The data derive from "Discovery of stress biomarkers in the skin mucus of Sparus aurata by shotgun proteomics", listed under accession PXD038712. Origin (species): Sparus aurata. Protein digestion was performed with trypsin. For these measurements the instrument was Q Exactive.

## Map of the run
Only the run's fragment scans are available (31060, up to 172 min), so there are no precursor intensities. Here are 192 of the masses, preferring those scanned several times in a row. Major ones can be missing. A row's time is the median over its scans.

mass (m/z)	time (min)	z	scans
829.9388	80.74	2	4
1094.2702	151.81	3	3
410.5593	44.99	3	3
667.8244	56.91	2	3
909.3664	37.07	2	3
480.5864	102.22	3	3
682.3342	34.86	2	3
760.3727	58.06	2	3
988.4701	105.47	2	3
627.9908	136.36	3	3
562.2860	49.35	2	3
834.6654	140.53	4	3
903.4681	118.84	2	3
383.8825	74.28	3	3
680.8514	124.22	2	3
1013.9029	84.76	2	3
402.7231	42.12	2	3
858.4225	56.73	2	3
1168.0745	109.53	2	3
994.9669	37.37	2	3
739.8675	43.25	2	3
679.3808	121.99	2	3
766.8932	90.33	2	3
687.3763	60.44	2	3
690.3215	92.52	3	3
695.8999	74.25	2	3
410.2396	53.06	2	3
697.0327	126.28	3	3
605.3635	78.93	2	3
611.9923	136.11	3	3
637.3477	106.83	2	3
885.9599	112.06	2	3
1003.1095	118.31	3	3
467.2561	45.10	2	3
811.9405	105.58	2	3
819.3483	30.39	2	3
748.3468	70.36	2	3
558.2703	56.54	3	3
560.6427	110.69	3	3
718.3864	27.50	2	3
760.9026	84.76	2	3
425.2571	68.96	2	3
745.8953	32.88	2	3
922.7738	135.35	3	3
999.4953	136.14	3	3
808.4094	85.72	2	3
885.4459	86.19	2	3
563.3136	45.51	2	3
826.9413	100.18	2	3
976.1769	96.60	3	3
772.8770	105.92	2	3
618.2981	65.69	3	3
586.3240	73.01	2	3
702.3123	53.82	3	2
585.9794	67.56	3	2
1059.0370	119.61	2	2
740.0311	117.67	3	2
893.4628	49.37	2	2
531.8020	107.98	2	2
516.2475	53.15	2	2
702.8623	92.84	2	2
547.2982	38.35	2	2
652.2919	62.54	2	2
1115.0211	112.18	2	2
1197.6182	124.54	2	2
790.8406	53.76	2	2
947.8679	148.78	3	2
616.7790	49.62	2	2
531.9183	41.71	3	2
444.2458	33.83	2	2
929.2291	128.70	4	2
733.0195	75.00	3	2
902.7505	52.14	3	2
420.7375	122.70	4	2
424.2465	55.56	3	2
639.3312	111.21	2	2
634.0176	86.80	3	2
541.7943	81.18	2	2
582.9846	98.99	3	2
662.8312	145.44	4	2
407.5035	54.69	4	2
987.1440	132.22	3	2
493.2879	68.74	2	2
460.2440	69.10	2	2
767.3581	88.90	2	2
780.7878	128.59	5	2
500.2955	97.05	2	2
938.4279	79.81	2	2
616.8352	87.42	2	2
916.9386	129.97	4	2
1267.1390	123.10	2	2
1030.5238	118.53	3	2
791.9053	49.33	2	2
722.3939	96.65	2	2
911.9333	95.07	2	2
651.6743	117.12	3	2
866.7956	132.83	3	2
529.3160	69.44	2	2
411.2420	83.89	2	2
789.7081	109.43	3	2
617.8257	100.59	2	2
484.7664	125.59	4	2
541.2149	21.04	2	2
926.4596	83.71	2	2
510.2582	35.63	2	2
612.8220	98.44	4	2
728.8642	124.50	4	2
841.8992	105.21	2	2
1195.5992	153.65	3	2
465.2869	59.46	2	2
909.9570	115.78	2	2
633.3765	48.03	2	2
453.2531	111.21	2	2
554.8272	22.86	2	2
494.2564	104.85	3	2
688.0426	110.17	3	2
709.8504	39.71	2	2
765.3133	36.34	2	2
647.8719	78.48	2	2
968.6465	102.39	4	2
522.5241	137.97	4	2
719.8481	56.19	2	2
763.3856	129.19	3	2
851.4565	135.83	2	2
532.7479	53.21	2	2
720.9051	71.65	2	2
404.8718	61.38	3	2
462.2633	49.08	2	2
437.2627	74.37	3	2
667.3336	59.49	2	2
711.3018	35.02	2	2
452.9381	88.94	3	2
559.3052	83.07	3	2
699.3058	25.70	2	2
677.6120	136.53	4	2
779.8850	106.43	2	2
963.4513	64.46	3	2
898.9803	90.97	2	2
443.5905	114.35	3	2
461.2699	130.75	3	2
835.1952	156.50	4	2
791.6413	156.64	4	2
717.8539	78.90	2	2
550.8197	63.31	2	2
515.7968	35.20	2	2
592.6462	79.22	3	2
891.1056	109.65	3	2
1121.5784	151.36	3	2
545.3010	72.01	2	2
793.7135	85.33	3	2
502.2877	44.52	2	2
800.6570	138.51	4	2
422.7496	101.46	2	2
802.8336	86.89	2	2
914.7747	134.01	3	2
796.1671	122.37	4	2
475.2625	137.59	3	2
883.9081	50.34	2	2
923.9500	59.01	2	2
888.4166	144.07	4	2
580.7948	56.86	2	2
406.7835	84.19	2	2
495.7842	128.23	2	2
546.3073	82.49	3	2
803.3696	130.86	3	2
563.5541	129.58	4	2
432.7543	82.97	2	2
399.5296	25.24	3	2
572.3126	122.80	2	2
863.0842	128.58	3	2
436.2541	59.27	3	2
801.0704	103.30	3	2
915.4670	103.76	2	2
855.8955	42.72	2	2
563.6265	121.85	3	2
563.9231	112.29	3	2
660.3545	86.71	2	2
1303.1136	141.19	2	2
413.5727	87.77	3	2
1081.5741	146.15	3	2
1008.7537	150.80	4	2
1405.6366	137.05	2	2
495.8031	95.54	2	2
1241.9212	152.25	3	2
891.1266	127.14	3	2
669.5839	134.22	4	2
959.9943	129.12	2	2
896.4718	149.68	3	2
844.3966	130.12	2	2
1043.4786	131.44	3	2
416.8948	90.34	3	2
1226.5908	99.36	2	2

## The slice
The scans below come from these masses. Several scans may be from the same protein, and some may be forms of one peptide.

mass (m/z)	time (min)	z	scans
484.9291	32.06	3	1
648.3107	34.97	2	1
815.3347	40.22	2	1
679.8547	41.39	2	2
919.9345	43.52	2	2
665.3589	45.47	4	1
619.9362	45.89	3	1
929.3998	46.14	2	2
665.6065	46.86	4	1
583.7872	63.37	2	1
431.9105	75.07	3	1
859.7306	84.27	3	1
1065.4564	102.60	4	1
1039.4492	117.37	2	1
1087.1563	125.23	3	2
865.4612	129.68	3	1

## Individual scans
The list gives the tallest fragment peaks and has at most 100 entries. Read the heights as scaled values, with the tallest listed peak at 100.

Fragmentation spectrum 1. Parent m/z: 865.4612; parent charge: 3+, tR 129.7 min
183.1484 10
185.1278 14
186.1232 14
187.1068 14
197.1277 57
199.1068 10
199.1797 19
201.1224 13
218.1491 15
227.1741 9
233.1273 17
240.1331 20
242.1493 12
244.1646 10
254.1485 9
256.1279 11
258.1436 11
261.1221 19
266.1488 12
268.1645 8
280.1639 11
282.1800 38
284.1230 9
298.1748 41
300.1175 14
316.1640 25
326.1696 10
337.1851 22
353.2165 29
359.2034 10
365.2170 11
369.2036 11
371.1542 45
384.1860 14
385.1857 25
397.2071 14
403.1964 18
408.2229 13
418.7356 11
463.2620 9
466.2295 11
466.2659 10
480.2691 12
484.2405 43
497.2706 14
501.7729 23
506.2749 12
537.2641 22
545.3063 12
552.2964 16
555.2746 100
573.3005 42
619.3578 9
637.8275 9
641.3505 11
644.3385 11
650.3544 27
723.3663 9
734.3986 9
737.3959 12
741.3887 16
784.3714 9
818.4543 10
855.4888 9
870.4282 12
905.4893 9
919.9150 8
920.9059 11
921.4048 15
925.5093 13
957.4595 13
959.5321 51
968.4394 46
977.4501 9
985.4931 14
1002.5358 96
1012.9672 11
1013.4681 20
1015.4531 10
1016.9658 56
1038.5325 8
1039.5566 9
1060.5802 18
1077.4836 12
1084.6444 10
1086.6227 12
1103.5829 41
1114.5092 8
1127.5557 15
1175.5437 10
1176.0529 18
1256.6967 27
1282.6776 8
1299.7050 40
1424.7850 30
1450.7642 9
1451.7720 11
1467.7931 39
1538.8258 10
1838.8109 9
Peak identities:
* 201.1224 = y2-NH3
* 218.1491 = y2
* 240.1331 = int. APA
* 256.1279 = int. PSA
* 258.1436 = int. SVA
* 266.1488 = int. PAP
* 268.1645 = int. VAP
* 280.1639 = int. PVT-H2O
* 282.1800 = int. PAL
* 284.1230 = int. DPA
* 298.1748 = int. PVT
* 300.1175 = b3
* 316.1640 = int. PAF
* 337.1851 = int. APAP
* 353.2165 = int. PALA
* 365.2170 = int. PAPV
* 371.1542 = b4
* 384.1860 = int. PSAQ
* 397.2071 = int. DPAL
* 403.1964 = int. PAFS
* 466.2295 = b5-H2O
* 466.2659 = int. PAPVT
* 484.2405 = b5
* 497.2706 = int. PSAQI
* 501.7729 = y9++
* 506.2749 = y4
* 537.2641 = b6-H2O
* 552.2964 = y10++
* 555.2746 = b6
* 573.3005 = int. PAFSVA
* 619.3578 = y5
* 641.3505 = y12-H2O++
* 650.3544 = y12++
* 723.3663 = b8
* 734.3986 = y14++
* 818.4543 = y7
* 870.4282 = b9
* 905.4893 = y8
* 957.4595 = b10
* 1002.5358 = y9
* 1038.5325 = b11-H2O
* 1103.5829 = y10
* 1127.5557 = b12
* 1282.6776 = y12-NH3
* 1299.7050 = y12
* 1450.7642 = y14-NH3
* 1451.7720 = y14-NH3 M+1
* 1467.7931 = y14
* 1538.8258 = y15
Best hit: SDPALAPAFSVAPAPVTPSAQIMR(cit)AK 0.90

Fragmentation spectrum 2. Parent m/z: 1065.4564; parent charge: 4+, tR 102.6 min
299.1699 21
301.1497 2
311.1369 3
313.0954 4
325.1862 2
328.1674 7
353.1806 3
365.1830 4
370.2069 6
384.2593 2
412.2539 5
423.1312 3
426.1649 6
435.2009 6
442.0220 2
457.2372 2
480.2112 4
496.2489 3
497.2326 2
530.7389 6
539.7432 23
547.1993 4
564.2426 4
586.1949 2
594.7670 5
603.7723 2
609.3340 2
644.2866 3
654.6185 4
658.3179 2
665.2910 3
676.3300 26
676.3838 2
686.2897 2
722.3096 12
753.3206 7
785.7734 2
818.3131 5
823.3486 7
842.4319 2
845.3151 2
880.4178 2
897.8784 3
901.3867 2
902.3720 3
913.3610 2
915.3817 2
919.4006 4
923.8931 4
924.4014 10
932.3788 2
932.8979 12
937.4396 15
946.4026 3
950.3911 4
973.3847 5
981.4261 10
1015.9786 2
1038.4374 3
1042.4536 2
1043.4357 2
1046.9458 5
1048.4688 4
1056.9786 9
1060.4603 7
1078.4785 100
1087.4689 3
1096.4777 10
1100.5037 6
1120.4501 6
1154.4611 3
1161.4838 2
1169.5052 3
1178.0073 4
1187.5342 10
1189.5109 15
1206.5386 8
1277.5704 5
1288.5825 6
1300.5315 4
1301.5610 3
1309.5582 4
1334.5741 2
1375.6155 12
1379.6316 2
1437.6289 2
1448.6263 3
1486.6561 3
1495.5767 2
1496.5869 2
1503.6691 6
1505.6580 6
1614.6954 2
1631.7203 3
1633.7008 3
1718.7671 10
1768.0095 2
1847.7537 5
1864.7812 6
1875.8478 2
Peak identities:
* 301.1497 = int. TAQ
* 311.1369 = int. YF
* 353.1806 = b4-NH3
* 370.2069 = b4
* 423.1312 = int. FDC(cam)
* 426.1649 = int. YFD
* 435.2009 = y3
* 457.2372 = b5
* 530.7389 = y10-H2O++
* 539.7432 = y10++
* 547.1993 = int. PSC(cam)MA
* 564.2426 = y4
* 586.1949 = int. YFDC(cam)
* 594.7670 = y11-H2O++
* 603.7723 = y11++
* 665.2910 = y5
* 686.2897 = b7-H2O
* 722.3096 = y6
* 823.3486 = y7
* 901.3867 = b10-H2O
* 902.3720 = b10-NH3
* 919.4006 = b10
* 923.8931 = b19-H2O++
* 924.4014 = y8
* 932.8979 = b19++
* 981.4261 = y9
* 1060.4603 = y10-H2O
* 1078.4785 = y10
* 1189.5109 = y11-NH3
* 1206.5386 = y11
* 1277.5704 = y12
* 1301.5610 = b14-NH3
* 1334.5741 = y37+++
* 1448.6263 = y14-NH3
* 1847.7537 = b36++
* 1864.7812 = b19
Best hit: QGALSC(cam)SGGTKPSSPSC(cam)MAPM(ox)VYFDC(cam)STAQPGTTGTEC(cam)QK isolated at M+1 0.85

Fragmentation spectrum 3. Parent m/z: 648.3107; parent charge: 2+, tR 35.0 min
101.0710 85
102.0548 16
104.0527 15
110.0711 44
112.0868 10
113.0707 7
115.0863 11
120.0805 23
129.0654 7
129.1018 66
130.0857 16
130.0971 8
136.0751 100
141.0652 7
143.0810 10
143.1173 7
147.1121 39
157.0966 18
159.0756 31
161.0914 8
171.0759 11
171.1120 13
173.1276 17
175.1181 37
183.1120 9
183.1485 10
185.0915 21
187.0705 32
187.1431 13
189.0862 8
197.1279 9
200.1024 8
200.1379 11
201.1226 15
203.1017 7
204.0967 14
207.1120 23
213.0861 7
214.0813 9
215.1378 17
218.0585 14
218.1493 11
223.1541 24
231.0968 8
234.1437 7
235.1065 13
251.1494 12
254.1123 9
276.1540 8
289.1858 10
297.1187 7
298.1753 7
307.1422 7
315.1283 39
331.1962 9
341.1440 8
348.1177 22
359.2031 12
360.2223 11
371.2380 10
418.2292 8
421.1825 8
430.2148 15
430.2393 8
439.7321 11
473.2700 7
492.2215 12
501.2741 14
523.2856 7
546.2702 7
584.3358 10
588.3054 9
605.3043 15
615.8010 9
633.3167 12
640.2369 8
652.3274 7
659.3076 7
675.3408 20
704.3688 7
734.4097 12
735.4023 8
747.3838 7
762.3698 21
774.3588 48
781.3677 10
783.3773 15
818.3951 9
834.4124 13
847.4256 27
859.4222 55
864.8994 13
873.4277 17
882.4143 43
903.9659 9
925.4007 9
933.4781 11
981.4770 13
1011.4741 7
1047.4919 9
Peak identities:
* 101.0710 = immonium Q
* 102.0548 = immonium E
* 129.1018 = y1-H2O
* 130.0857 = y1-NH3
* 136.0751 = immonium Y
* 147.1121 = y1
* 159.0756 = a2
* 187.0705 = b2
* 200.1379 = y2-H2O
* 201.1226 = y2-NH3
* 218.1493 = y2
* 289.1858 = y3
* 297.1187 = b3-H2O
* 315.1283 = b3
* 360.2223 = y4
* 523.2856 = y5
* 546.2702 = y10-H2O++
* 652.3274 = y6
* 781.3677 = y7
* 882.4143 = y8
* 981.4770 = y9
Best hit: DAQVTEEYAAAK 0.99

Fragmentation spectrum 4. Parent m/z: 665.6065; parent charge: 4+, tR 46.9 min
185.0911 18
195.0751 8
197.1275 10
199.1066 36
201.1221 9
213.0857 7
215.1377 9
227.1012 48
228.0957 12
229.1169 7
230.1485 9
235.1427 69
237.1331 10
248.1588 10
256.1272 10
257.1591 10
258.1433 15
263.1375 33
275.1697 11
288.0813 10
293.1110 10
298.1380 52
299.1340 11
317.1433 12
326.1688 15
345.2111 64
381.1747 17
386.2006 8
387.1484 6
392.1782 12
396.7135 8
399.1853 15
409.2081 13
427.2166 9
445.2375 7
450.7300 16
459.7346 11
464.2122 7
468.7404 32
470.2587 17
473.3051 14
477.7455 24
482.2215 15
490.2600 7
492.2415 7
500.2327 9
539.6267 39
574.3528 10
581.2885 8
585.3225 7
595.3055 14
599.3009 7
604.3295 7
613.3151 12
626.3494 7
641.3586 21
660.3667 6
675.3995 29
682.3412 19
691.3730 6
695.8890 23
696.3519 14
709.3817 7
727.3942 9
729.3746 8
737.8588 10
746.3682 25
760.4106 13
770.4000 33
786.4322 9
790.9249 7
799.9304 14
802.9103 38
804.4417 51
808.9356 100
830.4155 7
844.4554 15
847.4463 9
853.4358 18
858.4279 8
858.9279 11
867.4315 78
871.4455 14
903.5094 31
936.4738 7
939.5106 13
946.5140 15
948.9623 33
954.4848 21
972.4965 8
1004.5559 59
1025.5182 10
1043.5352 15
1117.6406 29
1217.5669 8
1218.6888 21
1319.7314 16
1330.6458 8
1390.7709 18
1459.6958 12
Peak identities:
* 197.1275 = int. PV
* 199.1066 = int. PT
* 201.1221 = int. TV
* 215.1377 = int. TL
* 227.1012 = int. PE
* 228.0957 = b3-H2O
* 229.1169 = int. VQ(deam)
* 230.1485 = y2-H2O
* 248.1588 = y2
* 263.1375 = b6-NH3++
* 298.1380 = int. APE
* 299.1340 = b4-H2O
* 317.1433 = b4
* 326.1688 = int. PVQ(deam)
* 345.2111 = y3
* 399.1853 = int. TAPE
* 427.2166 = int. PVQ(deam)T
* 445.2375 = b5
* 473.3051 = y4
* 477.7455 = b10-H2O++
* 500.2327 = int. PEATT
* 539.6267 = y15+++
* 574.3528 = y5
* 599.3009 = int. PVQ(deam)TTA
* 604.3295 = y23++++
* 613.3151 = int. PEATTL
* 641.3586 = b7
* 660.3667 = y12++
* 675.3995 = y6
* 695.8890 = y13++
* 760.4106 = y14++
* 770.4000 = b8
* 786.4322 = y7-H2O
* 799.9304 = y15-H2O++
* 804.4417 = y7
* 808.9356 = y15++
* 844.4554 = y16++
* 853.4358 = b9-H2O
* 871.4455 = b9
* 903.5094 = y8
* 954.4848 = b10-H2O
* 972.4965 = b10
* 1004.5559 = y9
* 1025.5182 = b11-H2O
* 1043.5352 = b11
* 1117.6406 = y10
* 1218.6888 = y11
* 1319.7314 = y12
* 1390.7709 = y13
Best hit: GSTAKPVQ(deam)TTAPEATTLTVETTKPTK 0.99

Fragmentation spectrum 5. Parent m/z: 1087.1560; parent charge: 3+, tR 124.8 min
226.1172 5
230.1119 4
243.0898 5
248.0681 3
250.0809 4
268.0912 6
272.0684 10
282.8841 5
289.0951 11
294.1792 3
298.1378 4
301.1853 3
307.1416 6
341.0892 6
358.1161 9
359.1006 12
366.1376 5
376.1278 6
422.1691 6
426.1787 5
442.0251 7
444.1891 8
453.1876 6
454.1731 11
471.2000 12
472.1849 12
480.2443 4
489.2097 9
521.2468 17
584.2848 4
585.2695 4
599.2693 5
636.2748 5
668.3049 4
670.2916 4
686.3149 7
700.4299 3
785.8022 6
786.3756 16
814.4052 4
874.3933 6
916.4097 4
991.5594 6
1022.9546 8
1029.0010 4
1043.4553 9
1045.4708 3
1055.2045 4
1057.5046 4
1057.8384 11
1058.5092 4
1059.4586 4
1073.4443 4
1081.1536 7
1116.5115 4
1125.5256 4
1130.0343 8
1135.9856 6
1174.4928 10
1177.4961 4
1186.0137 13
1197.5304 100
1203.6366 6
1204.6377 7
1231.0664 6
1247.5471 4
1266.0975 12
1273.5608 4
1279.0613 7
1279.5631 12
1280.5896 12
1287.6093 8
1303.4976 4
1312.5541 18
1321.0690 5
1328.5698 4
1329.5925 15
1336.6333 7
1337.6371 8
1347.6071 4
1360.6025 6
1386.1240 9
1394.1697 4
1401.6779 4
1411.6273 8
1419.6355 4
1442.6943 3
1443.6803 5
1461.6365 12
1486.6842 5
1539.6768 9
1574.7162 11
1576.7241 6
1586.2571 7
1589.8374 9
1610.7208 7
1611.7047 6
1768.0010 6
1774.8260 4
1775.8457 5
Peak identities:
* 248.0681 = int. C(cam)S
* 272.0684 = b2-NH3
* 289.0951 = b2
* 358.1161 = b3-H2O
* 359.1006 = b3-NH3
* 376.1278 = b3
* 471.2000 = b4-H2O
* 472.1849 = b4-NH3
* 489.2097 = b4
* 521.2468 = y4
* 584.2848 = b5-H2O
* 585.2695 = b5-NH3
* 599.2693 = y10++
* 636.2748 = y5
* 686.3149 = b6-NH3
* 874.3933 = y15++
* 916.4097 = b16-NH3++
* 1022.9546 = b18-H2O++
* 1043.4553 = y8
* 1081.1536 = prec-H2O+++
* 1177.4961 = y20-NH3++
* 1186.0137 = y20++
* 1197.5304 = y10
* 1279.0613 = y22++
* 1279.5631 = y22++ M+1
* 1312.5541 = y11
* 1321.0690 = y23-NH3++
* 1329.5925 = y23++
* 1386.1240 = y24++
* 1411.6273 = y12
* 1539.6768 = y13
* 1610.7208 = y14
Best hit: QC(cam)SIITSVTFQSC(cam)HAQVDPGPYFDSC(cam)VR 0.99

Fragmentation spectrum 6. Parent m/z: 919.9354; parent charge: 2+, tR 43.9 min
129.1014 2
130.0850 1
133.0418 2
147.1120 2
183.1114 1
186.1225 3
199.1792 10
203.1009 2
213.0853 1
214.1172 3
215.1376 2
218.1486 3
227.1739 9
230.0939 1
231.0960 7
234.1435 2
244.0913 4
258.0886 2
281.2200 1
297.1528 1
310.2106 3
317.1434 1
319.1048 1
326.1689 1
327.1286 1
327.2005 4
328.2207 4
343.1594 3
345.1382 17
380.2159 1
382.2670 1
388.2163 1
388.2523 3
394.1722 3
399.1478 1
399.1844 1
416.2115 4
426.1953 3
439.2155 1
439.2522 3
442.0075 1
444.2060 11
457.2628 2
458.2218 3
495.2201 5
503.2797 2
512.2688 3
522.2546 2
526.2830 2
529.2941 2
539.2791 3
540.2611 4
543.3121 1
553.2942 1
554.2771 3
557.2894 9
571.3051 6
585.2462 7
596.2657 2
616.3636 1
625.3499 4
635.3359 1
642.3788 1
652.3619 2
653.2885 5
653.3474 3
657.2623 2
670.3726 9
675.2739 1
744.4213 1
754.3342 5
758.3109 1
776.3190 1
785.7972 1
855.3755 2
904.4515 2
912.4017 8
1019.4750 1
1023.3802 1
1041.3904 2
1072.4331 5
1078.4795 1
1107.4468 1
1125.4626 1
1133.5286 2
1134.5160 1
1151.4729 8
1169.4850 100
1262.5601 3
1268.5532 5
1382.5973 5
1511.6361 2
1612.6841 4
Peak identities:
* 129.1014 = y1-H2O
* 130.0850 = y1-NH3
* 133.0418 = immonium C(cam)
* 147.1120 = y1
* 186.1225 = int. NV-CO
* 199.1792 = a2
* 203.1009 = int. TT
* 213.0853 = int. TE-H2O
* 214.1172 = int. NV
* 215.1376 = int. IT
* 227.1739 = b2
* 230.0939 = int. PC(cam)-CO
* 231.0960 = int. TE
* 234.1435 = y2
* 244.0913 = int. EN
* 258.0886 = int. PC(cam)
* 310.2106 = b3-H2O
* 317.1434 = int. GTTG
* 319.1048 = int. C(cam)GT
* 327.1286 = int. TEN-H2O
* 328.2207 = b3
* 343.1594 = int. ENV
* 345.1382 = int. TEN
* 394.1722 = y3
* 439.2522 = b4-H2O
* 444.2060 = int. TENV
* 457.2628 = b4
* 458.2218 = int. ITEN
* 495.2201 = y4
* 543.3121 = a5
* 553.2942 = b5-H2O
* 554.2771 = b5-NH3
* 571.3051 = b5
* 585.2462 = y11++
* 596.2657 = y5
* 642.3788 = a6
* 652.3619 = b6-H2O
* 653.2885 = y6
* 653.3474 = b6-NH3
* 670.3726 = b6
* 754.3342 = y7
* 855.3755 = y8
* 912.4017 = y9
* 1072.4331 = y10
* 1151.4729 = y11-H2O
* 1169.4850 = y11
* 1268.5532 = y12
* 1382.5973 = y13
* 1511.6361 = y14
* 1612.6841 = y15
Best hit: IITENVPC(cam)GTTGTTC(cam)SK 0.99

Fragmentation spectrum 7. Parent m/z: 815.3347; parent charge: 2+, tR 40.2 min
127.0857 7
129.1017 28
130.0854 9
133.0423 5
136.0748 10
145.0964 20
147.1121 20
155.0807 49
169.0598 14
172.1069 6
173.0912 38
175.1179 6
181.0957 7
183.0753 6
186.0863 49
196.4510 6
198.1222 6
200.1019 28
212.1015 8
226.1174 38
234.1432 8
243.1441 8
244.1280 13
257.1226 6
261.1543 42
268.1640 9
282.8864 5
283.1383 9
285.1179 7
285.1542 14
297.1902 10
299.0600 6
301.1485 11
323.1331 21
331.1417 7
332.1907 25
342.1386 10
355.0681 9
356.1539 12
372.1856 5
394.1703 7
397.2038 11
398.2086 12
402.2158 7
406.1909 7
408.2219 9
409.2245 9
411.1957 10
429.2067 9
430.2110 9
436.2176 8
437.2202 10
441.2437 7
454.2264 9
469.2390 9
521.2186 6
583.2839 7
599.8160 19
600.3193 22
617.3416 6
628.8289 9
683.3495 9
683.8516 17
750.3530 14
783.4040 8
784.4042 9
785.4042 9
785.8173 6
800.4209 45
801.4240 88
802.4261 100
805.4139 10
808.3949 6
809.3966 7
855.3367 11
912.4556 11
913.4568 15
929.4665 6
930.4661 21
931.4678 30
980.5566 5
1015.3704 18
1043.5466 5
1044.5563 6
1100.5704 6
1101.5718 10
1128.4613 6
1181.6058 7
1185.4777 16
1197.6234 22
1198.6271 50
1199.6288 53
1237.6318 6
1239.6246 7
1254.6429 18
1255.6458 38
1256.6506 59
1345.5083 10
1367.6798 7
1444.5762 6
Peak identities:
* 129.1017 = y1-H2O
* 130.0854 = y1-NH3
* 133.0423 = immonium C(cam)
* 136.0748 = immonium Y
* 147.1121 = y1
* 169.0598 = b2-NH3
* 186.0863 = b2
* 234.1432 = y2
* 285.1542 = b3
* 406.1909 = y4
* 521.2186 = y5
* 855.3367 = y8
* 1015.3704 = y9
* 1128.4613 = y10
* 1185.4777 = y11
* 1345.5083 = y12
* 1444.5762 = y13
Best hit: GQVC(cam)GLC(cam)GNYDGN(deam)SK 0.85

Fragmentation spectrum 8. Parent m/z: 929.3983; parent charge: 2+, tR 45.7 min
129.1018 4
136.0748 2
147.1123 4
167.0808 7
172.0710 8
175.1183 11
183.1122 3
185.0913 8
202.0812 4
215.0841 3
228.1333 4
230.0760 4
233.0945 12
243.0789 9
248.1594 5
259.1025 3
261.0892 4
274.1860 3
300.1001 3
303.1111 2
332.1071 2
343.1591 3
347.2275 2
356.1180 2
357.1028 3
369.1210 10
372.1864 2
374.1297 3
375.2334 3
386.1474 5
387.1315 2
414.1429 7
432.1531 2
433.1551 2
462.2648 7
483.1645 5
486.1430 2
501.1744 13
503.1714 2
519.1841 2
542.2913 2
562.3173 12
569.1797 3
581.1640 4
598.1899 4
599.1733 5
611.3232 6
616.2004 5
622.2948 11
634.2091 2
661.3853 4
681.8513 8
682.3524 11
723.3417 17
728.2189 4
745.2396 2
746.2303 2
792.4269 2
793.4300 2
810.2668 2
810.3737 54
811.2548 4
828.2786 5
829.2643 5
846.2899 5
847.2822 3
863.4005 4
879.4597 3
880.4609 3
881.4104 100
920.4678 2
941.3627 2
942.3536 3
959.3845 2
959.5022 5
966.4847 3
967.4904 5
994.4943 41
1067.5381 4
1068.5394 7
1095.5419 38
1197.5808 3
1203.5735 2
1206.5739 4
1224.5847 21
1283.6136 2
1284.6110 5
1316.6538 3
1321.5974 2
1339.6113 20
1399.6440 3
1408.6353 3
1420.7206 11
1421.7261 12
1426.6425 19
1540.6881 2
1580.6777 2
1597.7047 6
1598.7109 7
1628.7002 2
Peak identities:
* 172.0710 = int. GN
* 175.1183 = y1
* 202.0812 = int. NS
* 233.0945 = a2
* 243.0789 = b2-H2O
* 259.1025 = int. GNS
* 261.0892 = b2
* 274.1860 = y2
* 300.1001 = b3-H2O
* 303.1111 = int. MGN
* 332.1071 = int. SDE
* 374.1297 = int. GNSD
* 375.2334 = y3
* 414.1429 = b4-H2O
* 432.1531 = b4
* 433.1551 = int. SDET
* 462.2648 = y4
* 501.1744 = b5-H2O
* 519.1841 = b5
* 616.2004 = b6-H2O
* 622.2948 = y5
* 634.2091 = b6
* 723.3417 = y6
* 745.2396 = b7-H2O
* 746.2303 = b7-NH3
* 810.3737 = y7
* 846.2899 = b8-H2O
* 863.4005 = y8-H2O
* 881.4104 = y8
* 994.4943 = y9
* 1095.5419 = y10
* 1206.5739 = y11-H2O
* 1224.5847 = y11
* 1321.5974 = y12-H2O
* 1339.6113 = y12
* 1408.6353 = y13-H2O
* 1426.6425 = y13
* 1540.6881 = y14
* 1580.6777 = y15-NH3
* 1597.7047 = y15
* 1598.7109 = y15 M+1
Best hit: EMGNSDETIASTC(cam)STVR 0.99
Likely also present: LNDNDSETSSMVGGTVTK [z=2] - y1 147.1123, b2 228.1333, y2 248.1594, b3 343.1591, y3 347.2275, y6 562.3173, y7 661.3853, y8 792.4269, y9 879.4597, y10 966.4847, y11 1067.5381, y13 1283.6136

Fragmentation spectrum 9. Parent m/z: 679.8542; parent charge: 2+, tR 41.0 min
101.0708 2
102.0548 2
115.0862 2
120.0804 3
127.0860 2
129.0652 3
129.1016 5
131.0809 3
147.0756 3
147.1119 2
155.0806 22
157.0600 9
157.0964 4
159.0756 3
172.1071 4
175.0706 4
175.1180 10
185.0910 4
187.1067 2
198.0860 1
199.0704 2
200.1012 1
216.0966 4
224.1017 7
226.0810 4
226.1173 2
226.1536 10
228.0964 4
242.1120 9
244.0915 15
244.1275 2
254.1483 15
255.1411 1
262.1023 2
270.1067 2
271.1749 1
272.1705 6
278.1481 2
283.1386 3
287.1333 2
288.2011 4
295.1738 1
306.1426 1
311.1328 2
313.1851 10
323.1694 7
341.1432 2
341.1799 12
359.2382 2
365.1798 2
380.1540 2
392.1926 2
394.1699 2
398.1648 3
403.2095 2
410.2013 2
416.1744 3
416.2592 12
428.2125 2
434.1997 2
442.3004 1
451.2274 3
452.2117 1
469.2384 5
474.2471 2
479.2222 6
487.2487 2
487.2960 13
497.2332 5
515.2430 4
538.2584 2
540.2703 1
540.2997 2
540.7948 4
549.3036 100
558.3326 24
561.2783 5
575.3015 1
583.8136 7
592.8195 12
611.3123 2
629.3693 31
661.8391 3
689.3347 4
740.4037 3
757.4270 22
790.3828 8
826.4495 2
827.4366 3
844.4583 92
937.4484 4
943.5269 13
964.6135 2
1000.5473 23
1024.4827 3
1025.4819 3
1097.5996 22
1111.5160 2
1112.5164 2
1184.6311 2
Peak identities:
* 101.0708 = immonium Q
* 127.0860 = int. PG-CO
* 129.0652 = int. AG
* 129.1016 = int. GV-CO
* 147.0756 = a2
* 155.0806 = int. PG
* 157.0600 = b2-H2O
* 157.0964 = int. GV
* 172.1071 = int. QA-CO
* 175.0706 = b2
* 175.1180 = y1
* 185.0910 = int. SP
* 187.1067 = int. VS
* 198.0860 = int. SQ-H2O
* 200.1012 = int. QA
* 216.0966 = int. SQ
* 224.1017 = int. SPG-H2O
* 226.1173 = int. GVS-H2O
* 242.1120 = int. SPG
* 244.0915 = b3-H2O
* 244.1275 = int. GVS
* 254.1483 = int. PGV
* 262.1023 = b3
* 271.1749 = y2-NH3
* 287.1333 = int. SQA
* 288.2011 = y2
* 313.1851 = int. AGAL
* 341.1432 = b4-H2O
* 341.1799 = int. SPGV
* 359.2382 = y3
* 398.1648 = b5-H2O
* 416.1744 = b5
* 416.2592 = y4
* 469.2384 = int. PGVSQ
* 487.2487 = a6
* 487.2960 = y5
* 497.2332 = b6-H2O
* 515.2430 = b6
* 540.2997 = y12-H2O++
* 540.7948 = y12-NH3++
* 549.3036 = y12++
* 558.3326 = y6
* 583.8136 = y13-H2O++
* 592.8195 = y13++
* 629.3693 = y7
* 740.4037 = y8-NH3
* 757.4270 = y8
* 826.4495 = y9-H2O
* 827.4366 = y9-NH3
* 844.4583 = y9
* 943.5269 = y10
* 1000.5473 = y11
* 1097.5996 = y12
* 1184.6311 = y13
Best hit: SSSPGVSQAAAGALR 0.99
Likely also present: ASSSSFTQSAMPR [z=2] - b2 159.0756, y2 272.1705, y3 403.2095, y4 474.2471, y5 561.2783, y6 689.3347, y7 790.3828, y8 937.4484, y9 1024.4827, y10 1111.5160

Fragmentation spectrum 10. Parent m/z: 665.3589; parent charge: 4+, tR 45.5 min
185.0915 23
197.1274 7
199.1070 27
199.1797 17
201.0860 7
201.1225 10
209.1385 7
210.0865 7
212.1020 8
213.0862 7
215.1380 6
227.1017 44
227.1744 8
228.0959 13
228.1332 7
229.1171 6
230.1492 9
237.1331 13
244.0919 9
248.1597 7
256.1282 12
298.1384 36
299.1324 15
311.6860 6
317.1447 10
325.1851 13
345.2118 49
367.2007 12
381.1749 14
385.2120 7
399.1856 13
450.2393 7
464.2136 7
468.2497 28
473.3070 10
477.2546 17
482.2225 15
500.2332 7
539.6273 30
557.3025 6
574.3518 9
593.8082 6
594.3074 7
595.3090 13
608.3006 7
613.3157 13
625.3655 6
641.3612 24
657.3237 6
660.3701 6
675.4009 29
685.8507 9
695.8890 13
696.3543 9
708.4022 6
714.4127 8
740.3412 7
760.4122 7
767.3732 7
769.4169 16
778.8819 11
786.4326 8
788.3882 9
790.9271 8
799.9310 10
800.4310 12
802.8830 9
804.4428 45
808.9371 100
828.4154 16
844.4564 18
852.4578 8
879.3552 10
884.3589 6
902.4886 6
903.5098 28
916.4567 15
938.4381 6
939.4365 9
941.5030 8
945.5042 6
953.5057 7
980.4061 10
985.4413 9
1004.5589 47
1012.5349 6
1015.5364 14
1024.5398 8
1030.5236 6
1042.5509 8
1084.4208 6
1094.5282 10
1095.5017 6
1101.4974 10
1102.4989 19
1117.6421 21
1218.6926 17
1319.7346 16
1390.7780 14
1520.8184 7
Against scan 4, the neutral mass is about 0.99 Da lighter. Shared peaks include that scan's y12, y12++, y13, y13++, y14++, y15++, y15+++ and y16++. Moved by the same mass: that scan's b8 to 769.4169, b11 to 1042.5509.
Peak identities:
* 197.1274 = int. PV
* 199.1070 = int. PT
* 201.0860 = int. EA
* 201.1225 = int. TV
* 215.1380 = int. TL
* 227.1017 = int. PE
* 228.0959 = b3-H2O
* 228.1332 = int. VQ
* 229.1171 = int. VE
* 230.1492 = y2-H2O
* 248.1597 = y2
* 298.1384 = int. APE
* 299.1324 = b4-H2O
* 317.1447 = b4
* 325.1851 = int. PVQ
* 345.2118 = y3
* 385.2120 = b8++
* 399.1856 = int. TAPE
* 473.3070 = y4
* 477.2546 = b10-H2O++
* 500.2332 = int. PEATT
* 539.6273 = y15+++
* 574.3518 = y5
* 613.3157 = int. PEATTL
* 641.3612 = b7
* 660.3701 = y12++
* 675.4009 = y6
* 695.8890 = y13++
* 760.4122 = y14++
* 769.4169 = b8
* 786.4326 = y7-H2O
* 799.9310 = y15-H2O++
* 800.4310 = y15-NH3++
* 804.4428 = y7
* 808.9371 = y15++
* 844.4564 = y16++
* 852.4578 = b9-H2O
* 903.5098 = y8
* 945.5042 = y18++
* 953.5057 = b10-H2O
* 1004.5589 = y9
* 1024.5398 = b11-H2O
* 1042.5509 = b11
* 1117.6421 = y10
* 1218.6926 = y11
* 1319.7346 = y12
* 1390.7780 = y13
Best hit: GSTAKPVQTTAPEATTLTVETTKPTK 0.99

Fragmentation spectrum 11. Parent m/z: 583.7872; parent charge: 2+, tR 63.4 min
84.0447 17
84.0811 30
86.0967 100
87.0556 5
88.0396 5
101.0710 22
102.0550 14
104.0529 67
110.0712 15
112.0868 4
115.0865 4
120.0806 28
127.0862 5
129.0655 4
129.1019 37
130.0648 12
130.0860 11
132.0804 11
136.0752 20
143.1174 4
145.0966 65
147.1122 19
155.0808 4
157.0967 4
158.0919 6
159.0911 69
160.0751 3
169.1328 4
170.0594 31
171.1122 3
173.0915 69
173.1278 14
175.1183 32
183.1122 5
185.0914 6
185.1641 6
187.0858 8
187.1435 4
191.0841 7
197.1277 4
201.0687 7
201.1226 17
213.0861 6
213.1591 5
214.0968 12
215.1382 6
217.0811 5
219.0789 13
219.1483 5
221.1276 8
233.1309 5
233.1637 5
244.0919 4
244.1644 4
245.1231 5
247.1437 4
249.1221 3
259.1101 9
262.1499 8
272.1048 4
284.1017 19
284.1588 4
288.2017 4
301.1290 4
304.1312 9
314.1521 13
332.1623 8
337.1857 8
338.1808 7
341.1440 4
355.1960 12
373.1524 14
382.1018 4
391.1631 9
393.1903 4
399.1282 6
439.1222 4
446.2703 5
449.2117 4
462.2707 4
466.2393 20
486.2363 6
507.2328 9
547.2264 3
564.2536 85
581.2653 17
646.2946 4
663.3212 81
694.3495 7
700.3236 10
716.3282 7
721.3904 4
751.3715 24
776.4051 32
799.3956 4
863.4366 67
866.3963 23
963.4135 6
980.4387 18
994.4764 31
Peak identities:
* 86.0967 = immonium L/I
* 87.0556 = immonium N
* 104.0529 = immonium M
* 112.0868 = immonium R-NH3
* 129.1019 = int. VG-CO
* 145.0966 = a2
* 155.0808 = b2-H2O
* 157.0967 = int. VG
* 158.0919 = y1-NH3
* 173.0915 = b2
* 173.1278 = int. SL-CO
* 175.1183 = y1
* 183.1122 = int. SL-H2O
* 185.1641 = int. LV-CO
* 191.0841 = int. MS-CO
* 201.0687 = int. MS-H2O
* 201.1226 = int. SL
* 213.1591 = int. LV
* 219.0789 = int. MS
* 245.1231 = y2-NH3
* 262.1499 = y2
* 304.1312 = b3
* 332.1623 = y6++
* 373.1524 = b4-H2O
* 391.1631 = b4
* 393.1903 = y3
* 486.2363 = b5-H2O
* 507.2328 = y4
* 547.2264 = y5-NH3
* 564.2536 = y5
* 646.2946 = y6-NH3
* 663.3212 = y6
* 776.4051 = y7
* 863.4366 = y8
* 994.4764 = y9
Best hit: TAMSLVGNMSR 0.99
Likely also present: WNDGLDQYR [z=2] - b2 301.1290, y2 338.1808, y3 466.2393, y4 581.2653, y5 694.3495, y6 751.3715, y7 866.3963, y8 980.4387

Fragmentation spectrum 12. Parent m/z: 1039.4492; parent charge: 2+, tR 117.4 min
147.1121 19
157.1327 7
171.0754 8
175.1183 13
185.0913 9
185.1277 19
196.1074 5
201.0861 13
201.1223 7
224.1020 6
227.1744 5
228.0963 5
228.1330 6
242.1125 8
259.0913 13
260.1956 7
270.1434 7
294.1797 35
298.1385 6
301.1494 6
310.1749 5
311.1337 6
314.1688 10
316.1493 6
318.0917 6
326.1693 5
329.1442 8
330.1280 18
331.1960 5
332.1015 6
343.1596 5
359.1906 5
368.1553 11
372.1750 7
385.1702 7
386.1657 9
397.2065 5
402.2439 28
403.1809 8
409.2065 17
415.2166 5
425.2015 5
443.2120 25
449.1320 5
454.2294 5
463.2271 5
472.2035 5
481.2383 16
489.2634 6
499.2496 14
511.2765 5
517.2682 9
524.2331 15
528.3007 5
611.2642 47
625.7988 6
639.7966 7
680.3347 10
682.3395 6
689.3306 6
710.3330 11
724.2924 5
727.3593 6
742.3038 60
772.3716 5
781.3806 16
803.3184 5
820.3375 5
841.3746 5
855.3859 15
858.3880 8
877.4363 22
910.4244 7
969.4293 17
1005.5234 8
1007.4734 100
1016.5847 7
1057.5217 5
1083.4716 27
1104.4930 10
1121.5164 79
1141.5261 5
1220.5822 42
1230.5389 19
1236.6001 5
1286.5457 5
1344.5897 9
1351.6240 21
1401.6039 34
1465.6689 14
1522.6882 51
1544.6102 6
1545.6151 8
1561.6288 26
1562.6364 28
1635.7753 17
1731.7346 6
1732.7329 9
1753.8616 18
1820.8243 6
Peak identities:
* 147.1121 = y1
* 242.1125 = b3-H2O
* 294.1797 = y2
* 318.0917 = int. SDD
* 329.1442 = b4-H2O
* 332.1015 = int. C(cam)GN
* 359.1906 = int. TSGL
* 386.1657 = b5-H2O
* 409.2065 = y3
* 449.1320 = int. MSDD
* 499.2496 = b6-H2O
* 524.2331 = y4
* 611.2642 = y5
* 724.2924 = y6-H2O
* 742.3038 = y6
* 855.3859 = y7
* 969.4293 = y8
* 1083.4716 = y9
* 1230.5389 = y10
* 1344.5897 = y11
* 1401.6039 = y12
* 1544.6102 = y13-NH3
* 1545.6151 = y13-NH3 M+1
* 1561.6288 = y13
* 1562.6364 = y13 M+1
* 1731.7346 = y15
* 1732.7329 = y15 M+1
Best hit: GTTSGLC(cam)GNFNNIMSDDFK 0.99

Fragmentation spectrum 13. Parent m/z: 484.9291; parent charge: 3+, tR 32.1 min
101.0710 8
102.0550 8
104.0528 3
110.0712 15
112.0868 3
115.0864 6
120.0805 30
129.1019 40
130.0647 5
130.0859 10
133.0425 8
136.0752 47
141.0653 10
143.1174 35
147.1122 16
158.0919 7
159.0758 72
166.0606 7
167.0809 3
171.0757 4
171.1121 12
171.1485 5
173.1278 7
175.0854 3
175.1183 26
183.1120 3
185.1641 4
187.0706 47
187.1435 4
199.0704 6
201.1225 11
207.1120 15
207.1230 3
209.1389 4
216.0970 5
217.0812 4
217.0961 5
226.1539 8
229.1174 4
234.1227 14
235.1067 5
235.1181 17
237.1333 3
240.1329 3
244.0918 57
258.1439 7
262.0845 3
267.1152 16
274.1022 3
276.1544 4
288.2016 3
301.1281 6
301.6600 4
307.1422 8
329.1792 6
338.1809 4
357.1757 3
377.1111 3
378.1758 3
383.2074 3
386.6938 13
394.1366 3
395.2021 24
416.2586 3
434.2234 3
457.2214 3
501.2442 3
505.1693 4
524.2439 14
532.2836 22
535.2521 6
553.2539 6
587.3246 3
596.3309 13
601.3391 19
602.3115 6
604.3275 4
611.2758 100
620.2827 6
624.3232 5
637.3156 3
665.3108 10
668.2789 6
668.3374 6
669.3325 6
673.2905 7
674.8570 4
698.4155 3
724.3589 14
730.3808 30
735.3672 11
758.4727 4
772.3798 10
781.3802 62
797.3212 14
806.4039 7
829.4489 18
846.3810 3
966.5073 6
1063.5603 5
Peak identities:
* 101.0710 = immonium Q
* 102.0550 = immonium E
* 110.0712 = immonium H
* 112.0868 = immonium R-NH3
* 120.0805 = immonium F
* 158.0919 = y1-NH3
* 175.1183 = y1
* 234.1227 = a2
* 288.2016 = y2
* 416.2586 = y3
* 532.2836 = y9++
* 587.3246 = y10-H2O++
* 596.3309 = y10++
* 601.3391 = y5
* 624.3232 = b5
* 730.3808 = y6
* 829.4489 = y7
* 966.5073 = y8
* 1063.5603 = y9
Best hit: NFKPHVEGQQIR 0.99

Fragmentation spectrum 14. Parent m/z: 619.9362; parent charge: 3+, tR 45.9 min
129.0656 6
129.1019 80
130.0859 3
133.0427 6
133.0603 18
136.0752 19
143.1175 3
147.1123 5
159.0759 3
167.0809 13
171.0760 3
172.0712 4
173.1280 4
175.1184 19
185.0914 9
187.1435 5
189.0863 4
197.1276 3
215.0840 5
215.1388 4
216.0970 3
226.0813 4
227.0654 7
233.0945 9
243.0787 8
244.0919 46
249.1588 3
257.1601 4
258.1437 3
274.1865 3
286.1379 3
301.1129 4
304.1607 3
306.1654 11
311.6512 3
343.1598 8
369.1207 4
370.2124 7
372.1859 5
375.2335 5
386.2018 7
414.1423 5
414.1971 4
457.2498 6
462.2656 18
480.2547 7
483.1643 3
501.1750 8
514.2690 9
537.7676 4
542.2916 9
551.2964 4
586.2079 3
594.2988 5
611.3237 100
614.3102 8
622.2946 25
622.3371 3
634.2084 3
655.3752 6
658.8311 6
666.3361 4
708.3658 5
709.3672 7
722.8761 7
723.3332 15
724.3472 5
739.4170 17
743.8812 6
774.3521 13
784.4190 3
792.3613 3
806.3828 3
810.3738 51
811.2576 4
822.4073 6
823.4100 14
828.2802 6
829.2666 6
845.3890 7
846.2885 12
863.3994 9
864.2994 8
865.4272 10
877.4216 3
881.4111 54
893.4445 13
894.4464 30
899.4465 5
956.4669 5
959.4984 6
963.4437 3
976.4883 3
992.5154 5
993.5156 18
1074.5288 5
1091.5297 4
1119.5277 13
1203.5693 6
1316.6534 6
The same neutral mass as scan 8, in a different charge state and at about the same time. The peaks in common include scan 8's b6, y1, y2, y3, y4, y5, y7 and y8.
Peak identities:
* 133.0427 = immonium C(cam)
* 175.1184 = y1
* 233.0945 = a2
* 243.0787 = b2-H2O
* 257.1601 = y2-NH3
* 274.1865 = y2
* 311.6512 = y5++
* 375.2335 = y3
* 414.1423 = b4-H2O
* 462.2656 = y4
* 501.1750 = b5-H2O
* 622.2946 = y5
* 634.2084 = b6
* 792.3613 = y7-H2O
* 810.3738 = y7
* 846.2885 = b8-H2O
* 863.3994 = y8-H2O
* 864.2994 = b8
* 881.4111 = y8
* 976.4883 = y9-H2O
Best hit: EMGNSDETIASTC(cam)STVR 0.99

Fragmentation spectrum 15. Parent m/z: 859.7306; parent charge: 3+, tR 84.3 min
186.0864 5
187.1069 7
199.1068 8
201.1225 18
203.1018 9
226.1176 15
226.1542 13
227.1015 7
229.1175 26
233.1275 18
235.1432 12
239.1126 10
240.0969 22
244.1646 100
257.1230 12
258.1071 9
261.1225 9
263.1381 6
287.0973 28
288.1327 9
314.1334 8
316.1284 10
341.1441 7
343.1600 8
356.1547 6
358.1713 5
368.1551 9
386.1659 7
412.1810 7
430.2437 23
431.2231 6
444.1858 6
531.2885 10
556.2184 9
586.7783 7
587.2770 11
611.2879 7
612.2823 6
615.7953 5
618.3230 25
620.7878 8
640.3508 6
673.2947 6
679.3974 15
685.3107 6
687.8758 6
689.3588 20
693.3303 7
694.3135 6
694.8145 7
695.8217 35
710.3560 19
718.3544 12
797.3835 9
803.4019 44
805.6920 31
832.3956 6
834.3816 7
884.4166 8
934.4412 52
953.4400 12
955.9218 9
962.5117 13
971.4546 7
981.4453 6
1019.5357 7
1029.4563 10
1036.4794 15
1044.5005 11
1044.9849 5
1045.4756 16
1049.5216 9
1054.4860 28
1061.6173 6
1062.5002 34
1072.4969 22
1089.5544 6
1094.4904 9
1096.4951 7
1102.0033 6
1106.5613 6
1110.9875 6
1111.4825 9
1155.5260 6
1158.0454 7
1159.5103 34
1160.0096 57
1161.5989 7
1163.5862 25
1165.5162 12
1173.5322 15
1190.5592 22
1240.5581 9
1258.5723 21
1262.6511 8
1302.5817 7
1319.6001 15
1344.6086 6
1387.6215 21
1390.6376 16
Peak identities:
* 186.0864 = int. NA
* 187.1069 = int. VS
* 203.1018 = b2
* 226.1542 = y2-H2O
* 240.0969 = int. EQ-H2O
* 244.1646 = y2
* 257.1230 = int. QQ
* 258.1071 = int. EQ
* 288.1327 = int. TW
* 316.1284 = int. WE
* 368.1551 = int. EQQ-H2O
* 386.1659 = int. EQQ
* 430.2437 = y3
* 444.1858 = int. WEQ
* 531.2885 = y4
* 586.7783 = y10-H2O++
* 611.2879 = b6
* 618.3230 = y5
* 620.7878 = b12-H2O++
* 685.3107 = b13-H2O++
* 689.3588 = y6
* 693.3303 = b7-NH3
* 694.3135 = b13++
* 694.8145 = b13++ M+1
* 710.3560 = b7
* 797.3835 = b8
* 803.4019 = y7
* 884.4166 = b9
* 934.4412 = y8
* 953.4400 = b10-H2O
* 971.4546 = b10
* 1044.5005 = a11
* 1045.4756 = y9-NH3
* 1054.4860 = b11-H2O
* 1062.5002 = y9
* 1072.4969 = b11
* 1173.5322 = y10-NH3
* 1190.5592 = y10
* 1240.5581 = b12-H2O
* 1258.5723 = b12
* 1302.5817 = y11-NH3
* 1319.6001 = y11
* 1387.6215 = b13
Best hit: TTGGR(cit)HVSSSTWEQQMNASTWPK 0.90

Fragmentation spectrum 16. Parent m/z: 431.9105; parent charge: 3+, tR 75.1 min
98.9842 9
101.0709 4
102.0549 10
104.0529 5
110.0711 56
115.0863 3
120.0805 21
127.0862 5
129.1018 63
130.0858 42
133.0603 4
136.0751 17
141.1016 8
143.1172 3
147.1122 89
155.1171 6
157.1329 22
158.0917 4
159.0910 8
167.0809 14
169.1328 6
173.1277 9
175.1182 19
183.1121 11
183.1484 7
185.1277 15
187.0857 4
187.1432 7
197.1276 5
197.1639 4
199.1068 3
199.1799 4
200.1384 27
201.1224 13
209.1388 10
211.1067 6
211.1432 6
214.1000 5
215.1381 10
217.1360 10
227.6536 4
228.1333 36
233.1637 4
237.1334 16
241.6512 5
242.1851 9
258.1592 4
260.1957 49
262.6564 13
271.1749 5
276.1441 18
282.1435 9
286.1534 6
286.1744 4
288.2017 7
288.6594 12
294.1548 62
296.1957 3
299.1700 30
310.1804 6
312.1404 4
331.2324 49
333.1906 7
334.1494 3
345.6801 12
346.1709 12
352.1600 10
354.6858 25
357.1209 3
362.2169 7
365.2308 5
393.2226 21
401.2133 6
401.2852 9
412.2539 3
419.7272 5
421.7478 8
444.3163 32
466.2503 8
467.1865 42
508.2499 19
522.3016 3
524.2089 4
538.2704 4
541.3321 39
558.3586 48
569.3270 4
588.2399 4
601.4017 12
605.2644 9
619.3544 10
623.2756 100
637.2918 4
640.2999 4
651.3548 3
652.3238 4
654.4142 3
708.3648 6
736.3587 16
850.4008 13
Peak identities:
* 110.0711 = immonium H
* 129.1018 = a2
* 130.0858 = y1-NH3
* 147.1122 = y1
* 157.1329 = int. LA-CO
* 185.1277 = int. LA
* 200.1384 = int. IN-CO
* 209.1388 = int. VH-CO
* 228.1333 = int. IN
* 237.1334 = int. VH
* 242.1851 = y2-H2O
* 260.1957 = y2
* 276.1441 = b3-H2O
* 294.1548 = b3
* 299.1700 = int. NLA
* 312.1404 = b6++
* 331.2324 = y3
* 352.1600 = int. HVD
* 365.2308 = a4
* 393.2226 = b4
* 412.2539 = int. INLA
* 444.3163 = y4
* 467.1865 = int. HVDD
* 508.2499 = b5
* 541.3321 = y5-NH3
* 558.3586 = y5
* 605.2644 = b6-H2O
* 623.2756 = b6
* 654.4142 = y6-NH3
* 708.3648 = a7
* 736.3587 = b7
* 850.4008 = b8
Best hit: GVHVDDINLALK 0.99

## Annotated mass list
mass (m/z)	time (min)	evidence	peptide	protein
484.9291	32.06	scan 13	NFKPHVEGQQIR	Interferon-induced protein 44-like (A0A671TXC7)
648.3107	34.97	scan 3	DAQVTEEYAAAK	si:dkey-29p10.4
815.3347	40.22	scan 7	GQVC(cam)GLC(cam)GNYDGN(deam)SK	VWFD domain-containing protein (A0A671UB16)
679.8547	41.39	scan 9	SSSPGVSQAAAGALR	PKP1
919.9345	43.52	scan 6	IITENVPC(cam)GTTGTTC(cam)SK	VWFD domain-containing protein (A0A671UB16)
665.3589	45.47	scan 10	GSTAKPVQTTAPEATTLTVETTKPTK	VWFD domain-containing protein (A0A671UB16)
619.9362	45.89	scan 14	EMGNSDETIASTC(cam)STVR	PKP1
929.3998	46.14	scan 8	EMGNSDETIASTC(cam)STVR	PKP1
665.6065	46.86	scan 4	GSTAKPVQ(deam)TTAPEATTLTVETTKPTK	VWFD domain-containing protein (A0A671UB16)
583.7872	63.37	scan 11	TAMSLVGNMSR	PKP1
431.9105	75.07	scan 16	GVHVDDINLALK	Interferon-induced protein 44-like (A0A671TXC7)
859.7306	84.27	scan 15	TTGGR(cit)HVSSSTWEQQMNASTWPK	PKP1
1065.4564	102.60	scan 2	QGALSC(cam)SGGTKPSSPSC(cam)MAPM(ox)VYFDC(cam)STAQPGTTGTEC(cam)QK isolated at M+1	VWFD domain-containing protein (A0A671UB16)
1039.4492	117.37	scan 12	GTTSGLC(cam)GNFNNIMSDDFK	VWFD domain-containing protein (A0A671UB16)
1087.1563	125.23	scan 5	QC(cam)SIITSVTFQSC(cam)HAQVDPGPYFDSC(cam)VR	VWFD domain-containing protein (A0A671UB16)
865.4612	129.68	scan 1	SDPALAPAFSVAPAPVTPSAQIMR(cit)AK	PKP1

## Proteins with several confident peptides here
- Scans 1, 8, 9, 11, 14 and 15: 5 peptides of Plakophilin 1 (PKP1, A0A671YI06). These scans cover residues 111-133, 143-168, 299-313, 595-605 and 630-646 of its 727 residues.
- Scans 2, 4, 5, 6, 7, 10 and 12: 6 peptides of VWFD domain-containing protein (A0A671UB16). These scans cover residues 447-465, 668-707, 827-843, 905-919, 969-996 and 1413-1438 of its 1468 residues.
- Scans 13 and 16: 2 peptides of Interferon-induced protein 44-like (LOC115574114, A0A671TXC7). These scans cover residues 18-29 and 102-113 of its 276 residues.